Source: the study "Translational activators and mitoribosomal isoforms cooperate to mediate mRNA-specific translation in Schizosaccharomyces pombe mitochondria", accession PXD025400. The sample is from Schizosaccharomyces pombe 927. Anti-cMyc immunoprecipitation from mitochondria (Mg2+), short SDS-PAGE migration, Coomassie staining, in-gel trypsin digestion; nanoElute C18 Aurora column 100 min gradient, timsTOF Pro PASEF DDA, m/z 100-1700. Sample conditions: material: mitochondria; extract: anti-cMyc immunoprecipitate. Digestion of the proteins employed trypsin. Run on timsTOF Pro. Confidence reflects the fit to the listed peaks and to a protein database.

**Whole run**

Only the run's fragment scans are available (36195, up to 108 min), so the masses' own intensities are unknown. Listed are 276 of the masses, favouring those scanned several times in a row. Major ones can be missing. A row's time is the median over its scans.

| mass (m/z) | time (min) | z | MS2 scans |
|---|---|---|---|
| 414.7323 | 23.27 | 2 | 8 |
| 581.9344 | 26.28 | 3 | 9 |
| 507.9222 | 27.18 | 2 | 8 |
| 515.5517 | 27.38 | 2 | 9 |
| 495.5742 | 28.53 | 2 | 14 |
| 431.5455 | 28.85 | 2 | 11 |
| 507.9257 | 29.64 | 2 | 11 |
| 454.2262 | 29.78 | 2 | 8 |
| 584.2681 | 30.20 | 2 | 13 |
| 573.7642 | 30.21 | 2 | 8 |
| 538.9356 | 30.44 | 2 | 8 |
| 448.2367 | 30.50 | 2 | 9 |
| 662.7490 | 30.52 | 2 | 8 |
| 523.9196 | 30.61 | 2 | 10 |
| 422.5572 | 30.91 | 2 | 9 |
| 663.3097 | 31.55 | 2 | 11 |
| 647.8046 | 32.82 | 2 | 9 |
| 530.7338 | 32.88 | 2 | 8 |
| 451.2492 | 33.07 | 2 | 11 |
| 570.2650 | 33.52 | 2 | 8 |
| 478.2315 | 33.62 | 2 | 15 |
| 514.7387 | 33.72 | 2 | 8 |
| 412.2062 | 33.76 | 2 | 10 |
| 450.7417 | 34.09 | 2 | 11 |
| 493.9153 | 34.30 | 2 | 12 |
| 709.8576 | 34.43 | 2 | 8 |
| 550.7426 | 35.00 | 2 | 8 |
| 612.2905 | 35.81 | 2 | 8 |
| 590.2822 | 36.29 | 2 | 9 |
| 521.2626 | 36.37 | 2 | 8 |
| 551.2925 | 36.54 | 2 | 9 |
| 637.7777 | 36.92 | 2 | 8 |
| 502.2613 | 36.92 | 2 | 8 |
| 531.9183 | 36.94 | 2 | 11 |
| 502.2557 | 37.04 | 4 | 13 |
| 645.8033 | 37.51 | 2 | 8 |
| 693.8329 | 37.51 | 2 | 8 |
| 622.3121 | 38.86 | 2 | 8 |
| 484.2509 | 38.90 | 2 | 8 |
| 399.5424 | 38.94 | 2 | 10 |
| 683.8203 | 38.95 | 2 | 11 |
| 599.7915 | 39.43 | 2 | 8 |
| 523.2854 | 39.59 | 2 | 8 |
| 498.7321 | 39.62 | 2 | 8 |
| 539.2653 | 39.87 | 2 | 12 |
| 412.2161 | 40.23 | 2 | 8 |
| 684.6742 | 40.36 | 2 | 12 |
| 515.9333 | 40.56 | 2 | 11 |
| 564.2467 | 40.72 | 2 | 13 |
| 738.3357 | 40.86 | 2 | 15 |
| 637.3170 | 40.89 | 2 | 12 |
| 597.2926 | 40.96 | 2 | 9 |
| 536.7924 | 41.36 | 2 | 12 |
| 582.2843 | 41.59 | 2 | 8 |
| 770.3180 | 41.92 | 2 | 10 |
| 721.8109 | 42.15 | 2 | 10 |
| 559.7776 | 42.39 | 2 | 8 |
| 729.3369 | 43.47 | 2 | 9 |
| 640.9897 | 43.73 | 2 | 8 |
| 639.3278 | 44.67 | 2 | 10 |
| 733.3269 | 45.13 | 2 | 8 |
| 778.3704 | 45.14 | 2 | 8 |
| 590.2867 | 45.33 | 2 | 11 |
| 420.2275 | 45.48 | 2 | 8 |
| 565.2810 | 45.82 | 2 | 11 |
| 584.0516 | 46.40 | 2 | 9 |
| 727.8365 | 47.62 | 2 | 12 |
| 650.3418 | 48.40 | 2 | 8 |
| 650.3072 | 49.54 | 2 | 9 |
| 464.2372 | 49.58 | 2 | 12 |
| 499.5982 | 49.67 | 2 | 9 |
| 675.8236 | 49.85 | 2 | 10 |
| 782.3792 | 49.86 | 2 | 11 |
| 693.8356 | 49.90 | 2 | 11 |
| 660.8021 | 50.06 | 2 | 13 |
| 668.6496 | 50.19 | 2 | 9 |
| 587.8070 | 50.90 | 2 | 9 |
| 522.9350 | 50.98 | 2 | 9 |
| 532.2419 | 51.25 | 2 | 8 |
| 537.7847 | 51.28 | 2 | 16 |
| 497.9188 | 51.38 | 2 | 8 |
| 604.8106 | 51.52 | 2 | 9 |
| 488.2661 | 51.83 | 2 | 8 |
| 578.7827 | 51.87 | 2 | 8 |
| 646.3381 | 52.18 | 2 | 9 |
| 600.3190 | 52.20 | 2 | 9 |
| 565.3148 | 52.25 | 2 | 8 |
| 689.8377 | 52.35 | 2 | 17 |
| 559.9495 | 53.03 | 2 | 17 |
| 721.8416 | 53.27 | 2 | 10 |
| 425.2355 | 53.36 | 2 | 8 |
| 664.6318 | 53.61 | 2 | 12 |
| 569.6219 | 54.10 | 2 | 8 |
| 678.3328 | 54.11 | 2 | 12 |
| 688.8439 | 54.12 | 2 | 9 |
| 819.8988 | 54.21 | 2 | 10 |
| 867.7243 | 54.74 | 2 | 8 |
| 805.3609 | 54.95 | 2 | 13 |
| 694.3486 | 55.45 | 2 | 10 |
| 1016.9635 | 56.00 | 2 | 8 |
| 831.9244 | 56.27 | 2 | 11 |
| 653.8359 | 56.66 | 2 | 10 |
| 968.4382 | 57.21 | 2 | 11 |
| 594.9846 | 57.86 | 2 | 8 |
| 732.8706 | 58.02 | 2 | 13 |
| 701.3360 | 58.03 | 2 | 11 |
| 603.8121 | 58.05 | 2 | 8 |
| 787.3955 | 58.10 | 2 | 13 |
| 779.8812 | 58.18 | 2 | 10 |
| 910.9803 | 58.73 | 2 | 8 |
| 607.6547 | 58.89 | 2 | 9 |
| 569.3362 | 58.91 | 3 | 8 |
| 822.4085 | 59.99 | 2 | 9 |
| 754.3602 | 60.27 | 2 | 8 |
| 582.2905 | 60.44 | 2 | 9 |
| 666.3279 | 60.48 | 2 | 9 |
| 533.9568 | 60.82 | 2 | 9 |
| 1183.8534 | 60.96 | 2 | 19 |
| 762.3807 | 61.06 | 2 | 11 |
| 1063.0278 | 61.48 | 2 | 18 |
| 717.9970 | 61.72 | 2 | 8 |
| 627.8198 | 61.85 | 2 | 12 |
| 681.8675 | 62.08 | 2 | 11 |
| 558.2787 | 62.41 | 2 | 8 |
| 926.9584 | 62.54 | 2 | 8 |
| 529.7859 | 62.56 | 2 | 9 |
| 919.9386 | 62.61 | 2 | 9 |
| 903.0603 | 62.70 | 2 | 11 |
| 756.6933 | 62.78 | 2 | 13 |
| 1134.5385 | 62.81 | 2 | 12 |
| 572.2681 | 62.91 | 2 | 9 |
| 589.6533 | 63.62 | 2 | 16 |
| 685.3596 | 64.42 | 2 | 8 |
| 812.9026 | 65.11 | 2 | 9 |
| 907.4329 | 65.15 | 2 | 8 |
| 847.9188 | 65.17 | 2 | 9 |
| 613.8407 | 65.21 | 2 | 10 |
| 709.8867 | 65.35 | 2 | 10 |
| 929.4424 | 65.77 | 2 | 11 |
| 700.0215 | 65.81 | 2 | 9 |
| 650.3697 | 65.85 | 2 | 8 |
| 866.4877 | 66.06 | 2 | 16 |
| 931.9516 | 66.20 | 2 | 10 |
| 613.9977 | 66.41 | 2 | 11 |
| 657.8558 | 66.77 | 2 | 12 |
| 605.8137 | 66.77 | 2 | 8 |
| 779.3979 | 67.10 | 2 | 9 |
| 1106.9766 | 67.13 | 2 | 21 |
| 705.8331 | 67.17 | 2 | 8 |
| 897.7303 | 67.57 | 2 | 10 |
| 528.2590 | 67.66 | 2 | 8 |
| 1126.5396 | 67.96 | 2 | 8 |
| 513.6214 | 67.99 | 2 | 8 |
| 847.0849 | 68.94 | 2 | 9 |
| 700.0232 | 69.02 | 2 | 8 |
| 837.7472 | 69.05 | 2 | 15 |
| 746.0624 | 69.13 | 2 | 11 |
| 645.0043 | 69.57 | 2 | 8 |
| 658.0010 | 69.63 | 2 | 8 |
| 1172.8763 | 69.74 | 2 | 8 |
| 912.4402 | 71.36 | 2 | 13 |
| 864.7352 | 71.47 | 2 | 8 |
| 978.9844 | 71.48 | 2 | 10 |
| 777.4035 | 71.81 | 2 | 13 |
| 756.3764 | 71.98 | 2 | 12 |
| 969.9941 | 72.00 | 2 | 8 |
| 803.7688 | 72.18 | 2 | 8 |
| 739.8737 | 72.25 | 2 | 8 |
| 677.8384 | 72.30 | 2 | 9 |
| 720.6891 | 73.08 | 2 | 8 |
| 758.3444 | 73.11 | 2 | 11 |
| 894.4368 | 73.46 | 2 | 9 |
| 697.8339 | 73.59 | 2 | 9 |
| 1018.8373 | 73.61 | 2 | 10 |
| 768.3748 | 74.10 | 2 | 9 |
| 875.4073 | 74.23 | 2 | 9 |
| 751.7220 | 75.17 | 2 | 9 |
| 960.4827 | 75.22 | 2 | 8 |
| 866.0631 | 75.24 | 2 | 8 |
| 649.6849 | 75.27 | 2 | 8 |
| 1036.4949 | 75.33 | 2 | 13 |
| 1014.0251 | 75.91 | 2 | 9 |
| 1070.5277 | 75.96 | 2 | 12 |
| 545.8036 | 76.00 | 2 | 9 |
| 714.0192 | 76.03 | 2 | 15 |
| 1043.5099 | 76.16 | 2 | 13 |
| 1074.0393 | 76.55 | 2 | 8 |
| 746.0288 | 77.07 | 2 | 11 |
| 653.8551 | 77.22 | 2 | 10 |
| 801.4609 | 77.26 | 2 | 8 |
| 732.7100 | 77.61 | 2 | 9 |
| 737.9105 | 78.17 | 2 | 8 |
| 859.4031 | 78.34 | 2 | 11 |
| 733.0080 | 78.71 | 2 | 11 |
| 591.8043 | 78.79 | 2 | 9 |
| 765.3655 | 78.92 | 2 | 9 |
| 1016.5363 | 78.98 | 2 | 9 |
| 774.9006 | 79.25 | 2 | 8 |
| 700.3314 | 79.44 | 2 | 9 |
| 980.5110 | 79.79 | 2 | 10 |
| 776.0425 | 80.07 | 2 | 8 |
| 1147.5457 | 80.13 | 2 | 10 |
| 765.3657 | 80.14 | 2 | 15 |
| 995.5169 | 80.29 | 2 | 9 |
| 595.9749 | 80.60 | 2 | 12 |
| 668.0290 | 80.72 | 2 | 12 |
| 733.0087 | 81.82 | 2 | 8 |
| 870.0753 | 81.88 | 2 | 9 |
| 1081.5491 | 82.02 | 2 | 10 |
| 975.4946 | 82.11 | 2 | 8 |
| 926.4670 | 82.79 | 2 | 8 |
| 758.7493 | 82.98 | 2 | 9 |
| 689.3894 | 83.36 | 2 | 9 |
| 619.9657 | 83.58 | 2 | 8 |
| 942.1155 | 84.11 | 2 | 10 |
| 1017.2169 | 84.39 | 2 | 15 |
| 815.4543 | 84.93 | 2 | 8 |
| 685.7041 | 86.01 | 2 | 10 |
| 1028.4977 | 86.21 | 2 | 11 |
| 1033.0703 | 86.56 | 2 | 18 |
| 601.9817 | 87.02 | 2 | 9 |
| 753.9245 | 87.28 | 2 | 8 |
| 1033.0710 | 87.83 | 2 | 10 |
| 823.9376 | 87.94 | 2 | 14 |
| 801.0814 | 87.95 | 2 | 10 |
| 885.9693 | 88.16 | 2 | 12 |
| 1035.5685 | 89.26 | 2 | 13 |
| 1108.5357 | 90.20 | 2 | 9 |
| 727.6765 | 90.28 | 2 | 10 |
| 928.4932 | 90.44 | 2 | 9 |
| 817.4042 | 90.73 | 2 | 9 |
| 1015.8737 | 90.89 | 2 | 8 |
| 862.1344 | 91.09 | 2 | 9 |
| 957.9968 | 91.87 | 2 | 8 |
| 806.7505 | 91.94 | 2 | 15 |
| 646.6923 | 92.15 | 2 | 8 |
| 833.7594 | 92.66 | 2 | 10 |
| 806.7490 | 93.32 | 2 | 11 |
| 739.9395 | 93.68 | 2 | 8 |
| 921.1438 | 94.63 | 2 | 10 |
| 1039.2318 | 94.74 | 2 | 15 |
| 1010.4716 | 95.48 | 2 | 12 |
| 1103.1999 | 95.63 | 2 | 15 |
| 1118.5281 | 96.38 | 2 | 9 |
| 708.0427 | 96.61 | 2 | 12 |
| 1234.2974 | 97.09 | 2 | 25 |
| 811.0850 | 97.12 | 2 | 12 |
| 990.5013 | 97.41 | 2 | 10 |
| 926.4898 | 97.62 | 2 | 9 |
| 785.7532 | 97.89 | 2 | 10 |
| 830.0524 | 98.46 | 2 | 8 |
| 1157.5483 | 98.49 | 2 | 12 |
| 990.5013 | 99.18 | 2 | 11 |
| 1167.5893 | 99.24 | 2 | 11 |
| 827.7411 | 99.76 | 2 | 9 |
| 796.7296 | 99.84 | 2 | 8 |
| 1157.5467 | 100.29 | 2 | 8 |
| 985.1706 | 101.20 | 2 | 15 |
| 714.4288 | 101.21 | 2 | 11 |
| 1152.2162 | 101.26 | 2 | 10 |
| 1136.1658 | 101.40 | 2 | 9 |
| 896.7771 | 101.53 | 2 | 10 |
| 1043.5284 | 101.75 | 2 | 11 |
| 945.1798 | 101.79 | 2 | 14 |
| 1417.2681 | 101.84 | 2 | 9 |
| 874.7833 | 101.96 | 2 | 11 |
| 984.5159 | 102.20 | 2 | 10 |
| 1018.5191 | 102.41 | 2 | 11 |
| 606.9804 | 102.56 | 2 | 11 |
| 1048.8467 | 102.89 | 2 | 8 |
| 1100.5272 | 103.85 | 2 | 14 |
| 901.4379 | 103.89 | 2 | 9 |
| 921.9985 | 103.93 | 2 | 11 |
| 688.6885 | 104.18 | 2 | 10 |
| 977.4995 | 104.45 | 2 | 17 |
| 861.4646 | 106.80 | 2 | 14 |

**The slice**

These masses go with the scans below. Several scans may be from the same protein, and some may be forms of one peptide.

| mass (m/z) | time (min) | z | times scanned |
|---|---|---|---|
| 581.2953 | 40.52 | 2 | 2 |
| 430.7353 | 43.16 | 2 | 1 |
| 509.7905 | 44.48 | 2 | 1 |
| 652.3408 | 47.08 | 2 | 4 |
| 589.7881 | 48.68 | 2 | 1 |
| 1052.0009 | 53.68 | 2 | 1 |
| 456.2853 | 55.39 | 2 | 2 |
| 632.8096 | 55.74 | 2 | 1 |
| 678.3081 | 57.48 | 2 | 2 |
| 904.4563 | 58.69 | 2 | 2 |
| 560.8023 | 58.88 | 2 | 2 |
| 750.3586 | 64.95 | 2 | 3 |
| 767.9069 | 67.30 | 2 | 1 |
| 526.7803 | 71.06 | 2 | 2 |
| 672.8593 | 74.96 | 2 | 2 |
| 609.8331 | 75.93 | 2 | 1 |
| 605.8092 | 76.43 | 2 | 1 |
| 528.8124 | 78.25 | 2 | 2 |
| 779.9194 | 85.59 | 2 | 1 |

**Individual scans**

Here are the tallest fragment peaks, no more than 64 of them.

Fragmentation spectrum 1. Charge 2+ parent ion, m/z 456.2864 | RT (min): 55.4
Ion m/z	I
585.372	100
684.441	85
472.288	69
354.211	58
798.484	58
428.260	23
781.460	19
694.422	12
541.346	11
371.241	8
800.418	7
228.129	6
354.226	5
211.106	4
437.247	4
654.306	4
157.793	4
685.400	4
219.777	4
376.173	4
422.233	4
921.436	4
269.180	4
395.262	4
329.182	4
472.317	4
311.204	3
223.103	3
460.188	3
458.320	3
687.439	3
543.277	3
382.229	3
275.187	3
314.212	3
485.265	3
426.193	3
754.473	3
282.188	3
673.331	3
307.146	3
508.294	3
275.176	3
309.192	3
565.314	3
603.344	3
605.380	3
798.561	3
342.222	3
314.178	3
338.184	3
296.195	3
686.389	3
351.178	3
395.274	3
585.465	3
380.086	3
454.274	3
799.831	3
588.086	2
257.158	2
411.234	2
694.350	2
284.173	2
Leading candidate: LNVITPVR (prob. 99%)
Source protein: Histone deacetylase clr6 (clr6, O59702)
Fragment assignments: 585.372 is y5; 684.441 is y6; 472.288 is y4; 354.211 is y3-NH3; 798.484 is y7; 781.460 is y7-NH3; 371.241 is y3; 211.106 is b2-NH3; 309.192 is b3-H2O; 454.274 is y4-H2O; 257.158 is y2-NH3

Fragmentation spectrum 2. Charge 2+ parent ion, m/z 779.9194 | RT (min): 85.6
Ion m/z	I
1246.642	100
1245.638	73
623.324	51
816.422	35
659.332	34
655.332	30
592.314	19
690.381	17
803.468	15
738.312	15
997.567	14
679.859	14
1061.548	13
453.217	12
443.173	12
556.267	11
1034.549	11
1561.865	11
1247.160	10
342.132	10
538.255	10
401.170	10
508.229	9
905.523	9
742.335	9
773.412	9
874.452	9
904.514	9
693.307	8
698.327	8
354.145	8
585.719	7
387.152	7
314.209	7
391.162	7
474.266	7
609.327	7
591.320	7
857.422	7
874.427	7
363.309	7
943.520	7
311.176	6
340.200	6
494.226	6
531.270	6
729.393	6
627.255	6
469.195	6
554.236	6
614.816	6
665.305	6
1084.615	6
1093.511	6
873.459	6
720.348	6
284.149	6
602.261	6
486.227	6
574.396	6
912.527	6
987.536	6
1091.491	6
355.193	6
Leading candidate: SIIPDETLVFAPEK (prob. 90%)
Source protein: Autophagy-related protein 9 (atg9, O74312)
Fragment assignments: 1246.642 is y11 isotope; 1245.638 is y11; 623.324 is y11(2+); 655.332 is b6; 690.381 is y6; 803.468 is y7; 679.859 is y12(2+); 556.267 is internal-PDETL; 342.132 is internal-PDE; 905.523 is y8 isotope; 904.514 is y8; 314.209 is b3; 591.320 is y5; 614.816 is y11-NH3(2+)

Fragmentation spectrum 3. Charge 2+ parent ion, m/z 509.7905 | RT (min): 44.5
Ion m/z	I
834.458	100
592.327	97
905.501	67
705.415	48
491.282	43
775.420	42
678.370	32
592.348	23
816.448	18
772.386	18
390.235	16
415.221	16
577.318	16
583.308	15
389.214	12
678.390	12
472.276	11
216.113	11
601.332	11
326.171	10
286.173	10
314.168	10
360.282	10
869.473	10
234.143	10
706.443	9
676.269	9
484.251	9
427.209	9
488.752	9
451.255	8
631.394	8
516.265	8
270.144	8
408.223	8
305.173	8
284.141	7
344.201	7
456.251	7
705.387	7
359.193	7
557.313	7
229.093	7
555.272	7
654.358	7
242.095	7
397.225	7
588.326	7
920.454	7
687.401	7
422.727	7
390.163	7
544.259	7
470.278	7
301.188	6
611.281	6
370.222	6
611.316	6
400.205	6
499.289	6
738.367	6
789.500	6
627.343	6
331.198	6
Leading candidate: LAEITTGVSK (prob. 99%)
Source protein: Uncharacterized membrane protein C14C4.07 (SPAC14C4.07, O13714)
Fragment assignments: 834.458 is y8; 592.327 is y6; 905.501 is y9; 705.415 is y7; 491.282 is y5; 816.448 is y8-H2O; 390.235 is y4; 415.221 is internal-AEIT; 286.173 is a3; 314.168 is b3; 234.143 is y2; 344.201 is y7-H2O(2+); 359.193 is internal-TTGV; 687.401 is y7-H2O

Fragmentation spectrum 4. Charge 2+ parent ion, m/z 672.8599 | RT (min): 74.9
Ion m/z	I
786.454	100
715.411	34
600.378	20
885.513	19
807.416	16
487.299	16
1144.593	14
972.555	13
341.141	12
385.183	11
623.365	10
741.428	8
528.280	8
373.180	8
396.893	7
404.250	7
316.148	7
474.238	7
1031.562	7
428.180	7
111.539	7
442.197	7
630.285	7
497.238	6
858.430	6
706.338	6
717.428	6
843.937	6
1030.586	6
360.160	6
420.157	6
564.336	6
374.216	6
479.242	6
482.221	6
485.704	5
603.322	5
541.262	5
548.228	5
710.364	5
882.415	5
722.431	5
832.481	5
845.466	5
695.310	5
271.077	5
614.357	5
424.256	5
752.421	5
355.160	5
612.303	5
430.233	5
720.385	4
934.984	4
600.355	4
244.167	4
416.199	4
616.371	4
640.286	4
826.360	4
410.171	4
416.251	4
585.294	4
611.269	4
Leading candidate: SIDGSVADLIQAR (prob. 99%)
Source protein: Charged multivesicular body protein 7 (cmp7, O94730)
Fragment assignments: 786.454 is y7; 715.411 is y6; 600.378 is y5; 885.513 is y8; 487.299 is y4; 1144.593 is y11; 972.555 is y9; 316.148 is b3; 442.197 is b5-H2O; 858.430 is b9; 374.216 is y3; 541.262 is b6-H2O; 355.160 is b4-H2O; 612.303 is b7-H2O

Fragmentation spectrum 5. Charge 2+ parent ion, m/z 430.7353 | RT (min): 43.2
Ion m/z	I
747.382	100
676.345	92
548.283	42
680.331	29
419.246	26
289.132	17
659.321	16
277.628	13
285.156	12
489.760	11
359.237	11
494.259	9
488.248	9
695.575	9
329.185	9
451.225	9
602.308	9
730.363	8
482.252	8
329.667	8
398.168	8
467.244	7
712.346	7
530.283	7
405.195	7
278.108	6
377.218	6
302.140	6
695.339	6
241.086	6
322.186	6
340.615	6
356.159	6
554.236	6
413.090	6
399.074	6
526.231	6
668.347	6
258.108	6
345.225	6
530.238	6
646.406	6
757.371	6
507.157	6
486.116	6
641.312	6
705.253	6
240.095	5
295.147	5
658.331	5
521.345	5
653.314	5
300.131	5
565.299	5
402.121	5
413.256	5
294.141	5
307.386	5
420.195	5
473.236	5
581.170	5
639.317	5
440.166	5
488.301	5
Leading candidate: LAQELMR (prob. 90%)
Source protein: Endoplasmic reticulum mannosyl-oligosaccharide 1,2-alpha-mannosidase (SPAC2E1P5.01c, Q9P7C3)
Fragment assignments: 747.382 is y6; 676.345 is y5; 548.283 is y4; 419.246 is y3; 289.132 is y2-NH3; 659.321 is y5-NH3; 730.363 is y6-NH3; 329.667 is y5-H2O(2+); 530.283 is y4-H2O; 668.347 is b6-H2O; 258.108 is internal-QE; 658.331 is y5-H2O

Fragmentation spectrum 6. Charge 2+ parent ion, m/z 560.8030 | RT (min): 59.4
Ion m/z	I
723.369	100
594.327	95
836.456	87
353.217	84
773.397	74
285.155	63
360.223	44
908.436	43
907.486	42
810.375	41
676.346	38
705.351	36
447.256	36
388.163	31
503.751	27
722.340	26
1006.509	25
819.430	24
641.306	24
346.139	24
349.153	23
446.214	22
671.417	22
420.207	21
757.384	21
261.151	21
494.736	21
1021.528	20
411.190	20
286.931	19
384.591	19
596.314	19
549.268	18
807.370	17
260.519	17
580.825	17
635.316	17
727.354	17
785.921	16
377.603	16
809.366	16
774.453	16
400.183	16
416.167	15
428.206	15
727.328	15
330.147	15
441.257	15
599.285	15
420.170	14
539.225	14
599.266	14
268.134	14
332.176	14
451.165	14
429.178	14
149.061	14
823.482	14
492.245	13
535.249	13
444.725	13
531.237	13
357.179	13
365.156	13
Leading candidate: VNALEFSVNK (prob. 99%)
Source protein: Charged multivesicular body protein 7 (cmp7, O94730)
Fragment assignments: 723.369 is y6; 594.327 is y5; 836.456 is y7; 285.155 is b3; 360.223 is y3; 907.486 is y8; 705.351 is y6-H2O; 447.256 is y4; 819.430 is y7-NH3; 261.151 is y2; 1021.528 is y9; 268.134 is b3-NH3

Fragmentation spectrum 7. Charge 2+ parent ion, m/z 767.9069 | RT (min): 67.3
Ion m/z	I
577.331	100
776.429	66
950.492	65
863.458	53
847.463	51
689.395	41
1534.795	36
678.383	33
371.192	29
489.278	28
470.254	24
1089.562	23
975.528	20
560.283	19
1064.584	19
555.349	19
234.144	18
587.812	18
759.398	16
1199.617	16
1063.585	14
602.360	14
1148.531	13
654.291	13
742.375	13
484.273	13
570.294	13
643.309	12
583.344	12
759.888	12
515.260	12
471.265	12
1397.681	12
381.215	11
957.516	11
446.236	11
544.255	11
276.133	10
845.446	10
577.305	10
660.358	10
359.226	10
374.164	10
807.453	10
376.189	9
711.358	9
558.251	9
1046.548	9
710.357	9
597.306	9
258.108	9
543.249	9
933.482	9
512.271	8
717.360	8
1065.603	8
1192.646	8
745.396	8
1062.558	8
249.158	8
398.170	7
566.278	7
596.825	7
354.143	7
Leading candidate: LGFQNQASSILSNR (prob. 99%)
Source protein: Charged multivesicular body protein 7 (cmp7, O94730)
Fragment assignments: 776.429 is y7; 847.463 is y8; 689.395 is y6; 1534.795 is p; 489.278 is y4; 1089.562 is y10; 975.528 is y9; 560.283 is b5; 759.398 is p-NH3(2+); 1199.617 is y11-H2O; 602.360 is y5; 471.265 is y4-H2O; 957.516 is y9-H2O; 446.236 is b4; 374.164 is internal-QASS; 376.189 is y3; 711.358 is y13(2+); 543.249 is b5-NH3
Probable co-eluting peptide: VLEQLSGQTPVFSK [z=2] - 234.144 is y2; 381.215 is y3; 577.331 is y5; 583.344 is b5; 678.383 is y6; 863.458 is y8; 950.492 is y9; 1063.585 is y10

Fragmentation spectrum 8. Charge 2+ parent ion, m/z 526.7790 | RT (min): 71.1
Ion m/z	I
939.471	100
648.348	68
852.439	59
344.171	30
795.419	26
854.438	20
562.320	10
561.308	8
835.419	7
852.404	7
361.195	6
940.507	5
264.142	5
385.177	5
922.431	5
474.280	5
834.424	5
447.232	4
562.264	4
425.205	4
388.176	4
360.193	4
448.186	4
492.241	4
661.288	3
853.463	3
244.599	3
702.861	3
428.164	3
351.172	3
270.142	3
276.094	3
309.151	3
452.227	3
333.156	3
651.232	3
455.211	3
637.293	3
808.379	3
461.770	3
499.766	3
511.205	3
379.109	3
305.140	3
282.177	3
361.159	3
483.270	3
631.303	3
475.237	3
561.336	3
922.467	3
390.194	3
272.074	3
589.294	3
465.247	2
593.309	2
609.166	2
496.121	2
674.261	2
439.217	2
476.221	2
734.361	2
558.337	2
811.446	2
Leading candidate: ISGFSSIWR (prob. 99%)
Source protein: Uncharacterized membrane protein C14C4.07 (SPAC14C4.07, O13714)
Fragment assignments: 939.471 is y8; 648.348 is y5; 852.439 is y7; 344.171 is y2-NH3; 795.419 is y6; 561.308 is y4; 835.419 is y7-NH3; 361.195 is y2; 922.431 is y8-NH3; 474.280 is y3; 834.424 is y7-H2O; 492.241 is b5

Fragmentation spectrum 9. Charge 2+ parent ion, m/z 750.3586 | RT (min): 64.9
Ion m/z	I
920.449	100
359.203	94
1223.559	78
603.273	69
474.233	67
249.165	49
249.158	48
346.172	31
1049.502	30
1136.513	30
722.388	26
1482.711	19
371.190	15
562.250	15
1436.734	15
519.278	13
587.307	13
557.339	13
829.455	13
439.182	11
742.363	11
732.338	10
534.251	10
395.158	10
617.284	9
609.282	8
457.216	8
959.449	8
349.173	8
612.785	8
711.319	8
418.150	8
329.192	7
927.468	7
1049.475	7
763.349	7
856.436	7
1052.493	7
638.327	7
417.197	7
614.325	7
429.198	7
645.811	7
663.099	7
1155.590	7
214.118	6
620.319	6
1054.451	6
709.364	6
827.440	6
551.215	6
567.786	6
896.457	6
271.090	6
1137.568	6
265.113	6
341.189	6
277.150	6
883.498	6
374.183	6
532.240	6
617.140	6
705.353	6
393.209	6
Leading candidate: LYSSEGLFEDPSR (prob. 99%)
Source protein: Uncharacterized membrane protein C14C4.07 (SPAC14C4.07, O13714)
Fragment assignments: 920.449 is y8; 359.203 is y3; 1223.559 is y11; 603.273 is y5; 474.233 is y4; 249.158 is a2; 346.172 is b3-H2O; 1049.502 is y9; 1136.513 is y10; 562.250 is b5-H2O; 732.338 is y6-H2O; 341.189 is y3-H2O; 277.150 is b2

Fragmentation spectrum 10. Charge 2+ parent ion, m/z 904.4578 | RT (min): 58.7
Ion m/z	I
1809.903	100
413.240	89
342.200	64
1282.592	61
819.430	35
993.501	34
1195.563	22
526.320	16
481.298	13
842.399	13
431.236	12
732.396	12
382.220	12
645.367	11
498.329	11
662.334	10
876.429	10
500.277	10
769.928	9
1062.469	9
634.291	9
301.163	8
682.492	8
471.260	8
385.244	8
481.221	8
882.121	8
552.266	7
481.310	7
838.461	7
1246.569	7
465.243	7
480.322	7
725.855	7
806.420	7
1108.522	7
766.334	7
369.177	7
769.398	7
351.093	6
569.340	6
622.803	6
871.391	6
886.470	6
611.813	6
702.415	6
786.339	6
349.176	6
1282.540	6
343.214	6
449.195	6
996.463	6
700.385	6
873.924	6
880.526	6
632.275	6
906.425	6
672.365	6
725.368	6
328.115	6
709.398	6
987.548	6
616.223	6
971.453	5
Leading candidate: LLDAISSDSSSSTIQQR (prob. 99%)
Source protein: Uncharacterized protein C3G9.05 (SPAC3G9.05, O42869)
Fragment assignments: 413.240 is b4; 342.200 is b3; 1282.592 is y12; 819.430 is y7; 993.501 is y9; 1195.563 is y11; 526.320 is b5; 431.236 is y3; 732.396 is y6; 645.367 is y5; 498.329 is a5; 385.244 is a4; 1246.569 is b13-H2O; 1108.522 is y10; 700.385 is b7; 971.453 is b10-H2O

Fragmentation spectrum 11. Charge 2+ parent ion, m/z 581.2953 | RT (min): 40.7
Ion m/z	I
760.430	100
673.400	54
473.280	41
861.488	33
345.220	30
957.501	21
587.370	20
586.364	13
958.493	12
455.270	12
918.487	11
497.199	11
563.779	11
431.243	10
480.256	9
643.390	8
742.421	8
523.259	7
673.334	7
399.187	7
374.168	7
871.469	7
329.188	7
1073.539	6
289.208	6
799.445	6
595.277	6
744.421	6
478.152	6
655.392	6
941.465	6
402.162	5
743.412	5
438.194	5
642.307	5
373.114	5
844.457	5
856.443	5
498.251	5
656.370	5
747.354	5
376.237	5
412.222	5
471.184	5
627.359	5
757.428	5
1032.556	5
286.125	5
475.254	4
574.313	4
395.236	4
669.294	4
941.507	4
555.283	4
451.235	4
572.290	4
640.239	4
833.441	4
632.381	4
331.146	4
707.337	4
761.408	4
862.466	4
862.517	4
Leading candidate: ADNTSSLQGIR (prob. 99%)
Source protein: Uncharacterized membrane protein C14C4.07 (SPAC14C4.07, O13714)
Fragment assignments: 760.430 is y7; 673.400 is y6; 473.280 is y4; 861.488 is y8; 345.220 is y3; 957.501 is y9-H2O; 586.364 is y5; 958.493 is y9-NH3; 455.270 is y4-H2O; 431.243 is y8(2+); 742.421 is y7-H2O; 374.168 is a4; 1073.539 is y10-NH3; 655.392 is y6-H2O; 402.162 is b4; 743.412 is y7-NH3; 844.457 is y8-NH3; 656.370 is y6-NH3; 471.184 is b5-H2O; 572.290 is p-H2O(2+)

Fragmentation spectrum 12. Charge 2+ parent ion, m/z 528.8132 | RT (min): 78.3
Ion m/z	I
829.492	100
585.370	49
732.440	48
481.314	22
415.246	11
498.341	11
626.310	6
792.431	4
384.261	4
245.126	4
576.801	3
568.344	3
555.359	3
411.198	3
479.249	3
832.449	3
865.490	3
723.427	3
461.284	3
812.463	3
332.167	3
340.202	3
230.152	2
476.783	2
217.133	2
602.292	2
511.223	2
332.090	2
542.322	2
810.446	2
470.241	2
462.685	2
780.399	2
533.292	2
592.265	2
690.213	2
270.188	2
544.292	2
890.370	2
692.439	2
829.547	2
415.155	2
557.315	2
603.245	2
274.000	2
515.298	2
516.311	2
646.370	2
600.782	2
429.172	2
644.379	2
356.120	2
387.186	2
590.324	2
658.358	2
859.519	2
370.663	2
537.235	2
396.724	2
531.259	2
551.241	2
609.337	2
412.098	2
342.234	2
Leading candidate: NLPFSPILR (prob. 90%)
Source protein: Calcium-channel protein cch1 (cch1, O14234)
Fragment assignments: 829.492 is y7; 585.370 is y5; 732.440 is y6; 481.314 is y4-NH3; 415.246 is y7(2+); 498.341 is y4; 384.261 is y3-NH3; 245.126 is internal-PF; 568.344 is y5-NH3; 865.490 is b8-NH3; 812.463 is y7-NH3; 217.133 is internal-PF-CO

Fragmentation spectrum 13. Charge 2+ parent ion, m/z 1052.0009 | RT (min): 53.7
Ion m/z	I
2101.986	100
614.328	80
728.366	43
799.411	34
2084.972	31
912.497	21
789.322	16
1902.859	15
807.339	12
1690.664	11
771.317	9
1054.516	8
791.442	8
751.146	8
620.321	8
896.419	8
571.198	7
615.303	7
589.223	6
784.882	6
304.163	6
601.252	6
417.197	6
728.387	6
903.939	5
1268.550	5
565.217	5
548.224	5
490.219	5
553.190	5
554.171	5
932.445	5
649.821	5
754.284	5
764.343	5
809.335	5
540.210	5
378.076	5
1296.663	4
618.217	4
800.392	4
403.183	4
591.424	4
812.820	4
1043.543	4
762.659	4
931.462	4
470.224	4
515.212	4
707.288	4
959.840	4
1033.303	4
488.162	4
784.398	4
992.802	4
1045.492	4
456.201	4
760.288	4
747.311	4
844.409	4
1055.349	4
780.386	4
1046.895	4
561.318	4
Leading candidate: TVSEDSSTGPTEIANPNVER (prob. 90%)
Source protein: Meiotic driver wtf13 (wtf13, O74420) (or a close relative)
Fragment assignments: 614.328 is y5; 728.366 is y6; 799.411 is y7; 912.497 is y8; 789.322 is b8-H2O; 1902.859 is y18; 807.339 is b8; 620.321 is y11(2+); 304.163 is y2; 601.252 is b6-H2O; 417.197 is b4; 1296.663 is y12

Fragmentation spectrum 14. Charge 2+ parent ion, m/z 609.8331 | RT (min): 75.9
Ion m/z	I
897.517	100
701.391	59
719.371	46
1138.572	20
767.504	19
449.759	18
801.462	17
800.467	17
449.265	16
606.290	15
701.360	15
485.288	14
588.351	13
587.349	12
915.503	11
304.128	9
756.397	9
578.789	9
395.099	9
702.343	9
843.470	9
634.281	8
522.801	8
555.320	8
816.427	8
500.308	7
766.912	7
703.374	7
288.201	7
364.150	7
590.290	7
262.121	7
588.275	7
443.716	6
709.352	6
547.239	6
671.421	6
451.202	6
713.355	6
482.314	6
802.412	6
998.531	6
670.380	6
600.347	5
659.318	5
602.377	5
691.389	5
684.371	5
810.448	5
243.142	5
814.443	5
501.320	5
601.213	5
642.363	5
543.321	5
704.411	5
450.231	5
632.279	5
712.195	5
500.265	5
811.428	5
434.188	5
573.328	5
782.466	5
Leading candidate: SSFPVNLDAIR (prob. 90%)
Source protein: tRNA-dihydrouridine(20a/20b) synthase [NAD(P)+] (dus4, O74553)
Fragment assignments: 897.517 is y8; 701.391 is y6; 800.467 is y7; 449.265 is y8(2+); 587.349 is y5; 304.128 is b3-H2O; 522.801 is y9(2+); 288.201 is y2; 684.371 is y6-NH3; 782.466 is y7-H2O

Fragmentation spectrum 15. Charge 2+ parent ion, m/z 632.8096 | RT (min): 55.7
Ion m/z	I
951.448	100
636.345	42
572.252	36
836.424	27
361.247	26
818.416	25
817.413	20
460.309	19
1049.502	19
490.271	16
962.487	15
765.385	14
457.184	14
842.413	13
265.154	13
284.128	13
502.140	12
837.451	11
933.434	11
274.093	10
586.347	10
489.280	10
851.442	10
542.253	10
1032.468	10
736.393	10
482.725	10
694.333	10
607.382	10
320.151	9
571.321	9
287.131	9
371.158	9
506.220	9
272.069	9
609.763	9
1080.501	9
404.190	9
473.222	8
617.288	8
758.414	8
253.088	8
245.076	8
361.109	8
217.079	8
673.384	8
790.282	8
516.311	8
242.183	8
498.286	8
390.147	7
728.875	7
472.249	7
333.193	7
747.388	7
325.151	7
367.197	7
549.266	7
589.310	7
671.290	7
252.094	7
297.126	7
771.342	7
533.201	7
Leading candidate: AIEDAEFSVQR (prob. 99%)
Source protein: Uncharacterized protein C3G9.05 (SPAC3G9.05, O42869)
Fragment assignments: 951.448 is y8; 636.345 is y5; 836.424 is y7; 818.416 is y7-H2O; 765.385 is y6; 933.434 is y8-H2O; 489.280 is y4; 1080.501 is y9; 472.249 is y4-NH3

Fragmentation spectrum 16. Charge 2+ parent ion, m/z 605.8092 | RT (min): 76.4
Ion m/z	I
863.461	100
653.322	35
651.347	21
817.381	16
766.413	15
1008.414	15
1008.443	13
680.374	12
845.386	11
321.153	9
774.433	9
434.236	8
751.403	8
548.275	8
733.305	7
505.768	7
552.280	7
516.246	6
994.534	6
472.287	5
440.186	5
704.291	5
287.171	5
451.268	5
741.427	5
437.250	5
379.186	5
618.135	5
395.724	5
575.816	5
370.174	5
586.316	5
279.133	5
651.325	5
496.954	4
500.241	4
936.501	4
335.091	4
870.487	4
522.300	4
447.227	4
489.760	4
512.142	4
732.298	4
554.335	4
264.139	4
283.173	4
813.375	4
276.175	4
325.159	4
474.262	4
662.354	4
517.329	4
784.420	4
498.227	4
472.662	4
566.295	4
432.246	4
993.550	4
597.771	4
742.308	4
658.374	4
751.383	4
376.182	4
Leading candidate: EAFPISDYIR (prob. 99%)
Source protein: Calcium-channel protein cch1 (cch1, O14234)
Fragment assignments: 863.461 is y7; 653.322 is y5; 766.413 is y6; 434.236 is y3-NH3; 548.275 is y4-H2O; 505.768 is y8(2+); 451.268 is y3; 566.295 is y4

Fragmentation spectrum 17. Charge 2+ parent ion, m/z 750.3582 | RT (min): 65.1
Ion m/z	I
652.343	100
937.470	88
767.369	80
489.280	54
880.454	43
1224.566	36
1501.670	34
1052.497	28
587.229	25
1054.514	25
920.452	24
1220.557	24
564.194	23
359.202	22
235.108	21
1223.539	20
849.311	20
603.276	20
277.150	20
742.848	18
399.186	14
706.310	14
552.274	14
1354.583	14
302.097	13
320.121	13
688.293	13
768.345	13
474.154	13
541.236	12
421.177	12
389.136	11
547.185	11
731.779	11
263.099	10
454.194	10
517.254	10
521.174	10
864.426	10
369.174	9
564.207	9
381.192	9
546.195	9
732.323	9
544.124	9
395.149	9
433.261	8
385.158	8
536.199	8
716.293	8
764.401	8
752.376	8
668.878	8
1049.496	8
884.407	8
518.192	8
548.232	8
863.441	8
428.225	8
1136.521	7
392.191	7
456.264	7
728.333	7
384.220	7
The same precursor as scan 9 and at about the same time. Shared peaks include scan 9's b2, y3, y5, y8, y9, y10 and y11.
Leading candidate: LYSSEGLFEDPSR (prob. 90%)
Source protein: Uncharacterized membrane protein C14C4.07 (SPAC14C4.07, O13714)
Fragment assignments: 920.452 is y8; 1220.557 is b11-H2O; 359.202 is y3; 1223.539 is y11; 603.276 is y5; 277.150 is b2; 732.323 is y6-H2O; 1049.496 is y9; 863.441 is y7; 1136.521 is y10
Probable co-eluting peptide: FDGEDGLDYGGLSR [z=2] - 489.280 is y5; 564.194 is b5; 652.343 is y6; 767.369 is y7; 880.454 is y8; 937.470 is y9; 1052.497 is y10

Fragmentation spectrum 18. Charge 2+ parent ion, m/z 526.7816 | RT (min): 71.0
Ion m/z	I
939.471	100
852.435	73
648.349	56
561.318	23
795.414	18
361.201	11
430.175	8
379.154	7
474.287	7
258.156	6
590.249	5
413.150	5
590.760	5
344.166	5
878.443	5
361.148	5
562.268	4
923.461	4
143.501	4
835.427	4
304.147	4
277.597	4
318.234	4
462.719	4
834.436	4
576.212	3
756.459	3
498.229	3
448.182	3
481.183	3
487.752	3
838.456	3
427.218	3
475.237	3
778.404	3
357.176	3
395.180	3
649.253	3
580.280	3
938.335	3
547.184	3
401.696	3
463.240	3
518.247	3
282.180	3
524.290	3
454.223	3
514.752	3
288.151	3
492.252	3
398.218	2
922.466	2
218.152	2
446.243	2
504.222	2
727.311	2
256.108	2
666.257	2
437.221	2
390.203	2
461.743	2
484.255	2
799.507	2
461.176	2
Same precursor as scan 8 and at about the same time. Recurring here: scan 8's b5, y2, y3, y4, y5, y6, y7 and y8.
Leading candidate: ISGFSSIWR (prob. 99%)
Source protein: Uncharacterized membrane protein C14C4.07 (SPAC14C4.07, O13714)
Fragment assignments: 939.471 is y8; 852.435 is y7; 648.349 is y5; 561.318 is y4; 795.414 is y6; 361.201 is y2; 474.287 is y3; 344.166 is y2-NH3; 878.443 is b8; 834.436 is y7-H2O; 492.252 is b5; 398.218 is y6(2+)

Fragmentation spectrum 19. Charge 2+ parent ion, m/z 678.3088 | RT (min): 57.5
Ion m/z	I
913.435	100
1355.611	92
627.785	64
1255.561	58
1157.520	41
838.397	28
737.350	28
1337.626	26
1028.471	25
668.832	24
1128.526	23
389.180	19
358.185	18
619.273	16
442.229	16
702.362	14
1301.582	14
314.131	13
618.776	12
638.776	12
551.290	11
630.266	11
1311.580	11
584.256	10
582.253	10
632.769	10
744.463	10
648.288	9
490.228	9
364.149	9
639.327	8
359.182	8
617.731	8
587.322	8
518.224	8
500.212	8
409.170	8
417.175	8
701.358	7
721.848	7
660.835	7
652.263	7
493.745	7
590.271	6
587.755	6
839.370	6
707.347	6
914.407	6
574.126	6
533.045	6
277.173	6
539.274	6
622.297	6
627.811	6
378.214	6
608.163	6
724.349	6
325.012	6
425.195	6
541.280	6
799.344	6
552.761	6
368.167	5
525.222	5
Leading candidate: TPGDFTFENAEK (prob. 90%)
Source protein: Histone deacetylase clr6 (clr6, O59702)
Fragment assignments: 1355.611 is p; 627.785 is y11(2+); 1157.520 is y10; 838.397 is y7; 737.350 is y6; 619.273 is b6; 618.776 is y11-H2O(2+); 490.228 is a5; 364.149 is internal-DFT; 518.224 is b5; 500.212 is b5-H2O; 417.175 is internal-PGDF; 590.271 is y5

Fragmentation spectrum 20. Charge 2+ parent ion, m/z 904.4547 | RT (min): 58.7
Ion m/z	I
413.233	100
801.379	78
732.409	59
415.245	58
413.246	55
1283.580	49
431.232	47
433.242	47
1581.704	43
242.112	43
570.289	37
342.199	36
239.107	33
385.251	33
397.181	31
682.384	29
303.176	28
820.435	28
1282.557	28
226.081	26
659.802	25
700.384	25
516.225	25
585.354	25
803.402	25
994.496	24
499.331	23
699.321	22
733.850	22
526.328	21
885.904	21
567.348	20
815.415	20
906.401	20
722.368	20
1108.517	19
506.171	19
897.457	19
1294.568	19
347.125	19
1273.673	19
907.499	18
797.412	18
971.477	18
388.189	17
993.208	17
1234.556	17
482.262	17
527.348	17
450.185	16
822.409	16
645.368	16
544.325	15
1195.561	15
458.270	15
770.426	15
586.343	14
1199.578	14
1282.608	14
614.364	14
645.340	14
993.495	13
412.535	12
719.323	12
Same precursor as scan 10 and at about the same time. Recurring here: that scan's b7, y3, y5, y6, y9, y10, y11 and y12.
Leading candidate: LLDAISSDSSSSTIQQR (prob. 99%)
Source protein: Uncharacterized protein C3G9.05 (SPAC3G9.05, O42869)
Fragment assignments: 413.233 is b4; 732.409 is y6; 431.232 is y3; 1581.704 is y15; 342.199 is b3; 682.384 is b7-H2O; 303.176 is y2; 700.384 is b7; 733.850 is y14(2+); 526.328 is b5; 815.415 is b8; 1108.517 is y10; 797.412 is b8-H2O; 971.477 is b10-H2O; 645.368 is y5; 544.325 is y4; 1195.561 is y11; 1282.608 is y12; 993.495 is y9

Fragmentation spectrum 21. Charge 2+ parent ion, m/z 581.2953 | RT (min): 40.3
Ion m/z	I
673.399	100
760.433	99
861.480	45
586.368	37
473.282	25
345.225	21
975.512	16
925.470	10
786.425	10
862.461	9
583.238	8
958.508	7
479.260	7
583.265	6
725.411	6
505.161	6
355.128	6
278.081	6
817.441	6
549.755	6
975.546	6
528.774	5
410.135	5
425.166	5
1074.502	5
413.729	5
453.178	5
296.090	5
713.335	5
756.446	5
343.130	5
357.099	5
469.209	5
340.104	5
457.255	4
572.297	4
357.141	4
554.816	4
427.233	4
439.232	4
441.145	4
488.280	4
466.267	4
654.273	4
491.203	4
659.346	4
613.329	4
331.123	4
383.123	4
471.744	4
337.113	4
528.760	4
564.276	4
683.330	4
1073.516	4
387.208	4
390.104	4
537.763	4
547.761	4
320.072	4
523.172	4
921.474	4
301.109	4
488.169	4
Same precursor as scan 11 and at about the same time. The peaks in common include that scan's y3, y4, y5, y6, y7 and y8.
Leading candidate: ADNTSSLQGIR (prob. 99%)
Source protein: Uncharacterized membrane protein C14C4.07 (SPAC14C4.07, O13714)
Fragment assignments: 673.399 is y6; 760.433 is y7; 861.480 is y8; 586.368 is y5; 473.282 is y4; 345.225 is y3; 975.512 is y9; 479.260 is y9-H2O(2+); 572.297 is p-H2O(2+); 331.123 is internal-DNT; 1073.516 is y10-NH3

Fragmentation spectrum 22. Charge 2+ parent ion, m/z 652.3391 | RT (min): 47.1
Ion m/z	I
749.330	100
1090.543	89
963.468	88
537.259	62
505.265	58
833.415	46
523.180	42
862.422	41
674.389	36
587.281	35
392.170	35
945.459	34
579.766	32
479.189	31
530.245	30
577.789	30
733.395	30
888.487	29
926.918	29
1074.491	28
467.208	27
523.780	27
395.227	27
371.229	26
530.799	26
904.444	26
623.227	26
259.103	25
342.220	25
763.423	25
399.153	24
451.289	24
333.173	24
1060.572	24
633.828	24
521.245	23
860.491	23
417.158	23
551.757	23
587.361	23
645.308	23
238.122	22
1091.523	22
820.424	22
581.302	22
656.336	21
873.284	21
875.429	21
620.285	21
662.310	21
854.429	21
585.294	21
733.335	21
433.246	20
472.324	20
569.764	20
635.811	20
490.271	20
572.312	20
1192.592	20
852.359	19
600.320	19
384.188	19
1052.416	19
Leading candidate: IVQTLDEATEGK (prob. 99%)
Source protein: Armadillo repeat protein involved in nucleocytoplasmic transport Syo2 (syo2, Q9P7W7)
Fragment assignments: 749.330 is y7; 963.468 is y9; 537.259 is y10-H2O(2+); 505.265 is y5; 862.422 is y8; 587.281 is y11-NH3(2+); 945.459 is y9-H2O; 1074.491 is y10-NH3; 333.173 is y3; 1091.523 is y10

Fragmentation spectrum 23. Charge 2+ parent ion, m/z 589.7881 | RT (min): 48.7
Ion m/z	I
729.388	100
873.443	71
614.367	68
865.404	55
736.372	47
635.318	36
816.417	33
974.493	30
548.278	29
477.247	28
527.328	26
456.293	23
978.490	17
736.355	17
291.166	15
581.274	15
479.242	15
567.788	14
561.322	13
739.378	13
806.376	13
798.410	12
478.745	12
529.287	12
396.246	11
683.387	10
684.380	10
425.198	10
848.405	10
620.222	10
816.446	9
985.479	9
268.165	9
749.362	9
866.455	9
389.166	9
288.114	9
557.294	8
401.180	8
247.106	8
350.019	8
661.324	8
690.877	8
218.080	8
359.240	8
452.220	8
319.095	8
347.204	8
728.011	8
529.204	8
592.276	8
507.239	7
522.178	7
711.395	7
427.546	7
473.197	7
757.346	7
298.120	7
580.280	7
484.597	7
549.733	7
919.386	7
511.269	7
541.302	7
Leading candidate: EAIETSAWSGK (prob. 99%)
Source protein: Charged multivesicular body protein 7 (cmp7, O94730)
Fragment assignments: 865.404 is y8; 635.318 is y6; 548.278 is y5; 477.247 is y4; 978.490 is y9; 736.355 is y7; 291.166 is y3; 581.274 is p-NH3(2+); 425.198 is b4-H2O; 389.166 is internal-ETSA

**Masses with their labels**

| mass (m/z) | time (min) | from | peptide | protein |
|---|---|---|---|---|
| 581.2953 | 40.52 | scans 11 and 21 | ADNTSSLQGIR | SPAC14C4.07 |
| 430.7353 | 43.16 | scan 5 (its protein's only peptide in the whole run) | LAQELMR | SPAC2E1P5.01c (rests on one peptide) |
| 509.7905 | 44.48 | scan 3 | LAEITTGVSK | SPAC14C4.07 |
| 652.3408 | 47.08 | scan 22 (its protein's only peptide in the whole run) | IVQTLDEATEGK | syo2 (rests on one peptide) |
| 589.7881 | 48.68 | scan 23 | EAIETSAWSGK | cmp7 |
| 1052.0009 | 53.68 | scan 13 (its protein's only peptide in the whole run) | TVSEDSSTGPTEIANPNVER | wtf13 (or a close relative) (rests on one peptide) |
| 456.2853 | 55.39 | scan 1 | LNVITPVR | clr6 |
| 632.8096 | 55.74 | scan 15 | AIEDAEFSVQR | SPAC3G9.05 |
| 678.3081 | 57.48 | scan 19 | TPGDFTFENAEK | clr6 |
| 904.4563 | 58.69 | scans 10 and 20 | LLDAISSDSSSSTIQQR | SPAC3G9.05 |
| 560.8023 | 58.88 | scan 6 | VNALEFSVNK | cmp7 |
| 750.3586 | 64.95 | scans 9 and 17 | LYSSEGLFEDPSR | SPAC14C4.07 |
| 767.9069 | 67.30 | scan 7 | LGFQNQASSILSNR | cmp7 |
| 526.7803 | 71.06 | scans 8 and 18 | ISGFSSIWR | SPAC14C4.07 |
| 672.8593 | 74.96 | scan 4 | SIDGSVADLIQAR | cmp7 |
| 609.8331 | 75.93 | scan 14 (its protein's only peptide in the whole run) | SSFPVNLDAIR | dus4 (rests on one peptide) |
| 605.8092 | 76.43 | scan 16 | EAFPISDYIR | cch1 |
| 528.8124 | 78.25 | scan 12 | NLPFSPILR | cch1 |
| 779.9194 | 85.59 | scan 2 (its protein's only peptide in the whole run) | SIIPDETLVFAPEK | atg9 (rests on one peptide) |

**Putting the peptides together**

- Scans 1 and 19: 2 peptides of Histone deacetylase clr6 (clr6, O59702). These scans cover residues 48-55 and 381-392 of its 405 residues.
- Scans 3, 8, 9, 11, 17, 18 and 21: 4 peptides of Uncharacterized membrane protein C14C4.07 (SPAC14C4.07, O13714). These scans cover residues 178-187, 350-358 and 466-489 of its 644 residues.
- Scans 4, 6, 7 and 23: 4 peptides of Charged multivesicular body protein 7 (cmp7, O94730). These scans cover residues 7-16, 51-61, 136-149 and 247-259 of its 449 residues.
- Scans 10, 15 and 20: 2 peptides of Uncharacterized protein C3G9.05 (SPAC3G9.05, O42869). These scans cover residues 544-560 and 643-653 of its 659 residues.
- Scans 12 and 16: 2 peptides of Calcium-channel protein cch1 (cch1, O14234). These scans cover residues 171-179 and 1658-1667 of its 1854 residues.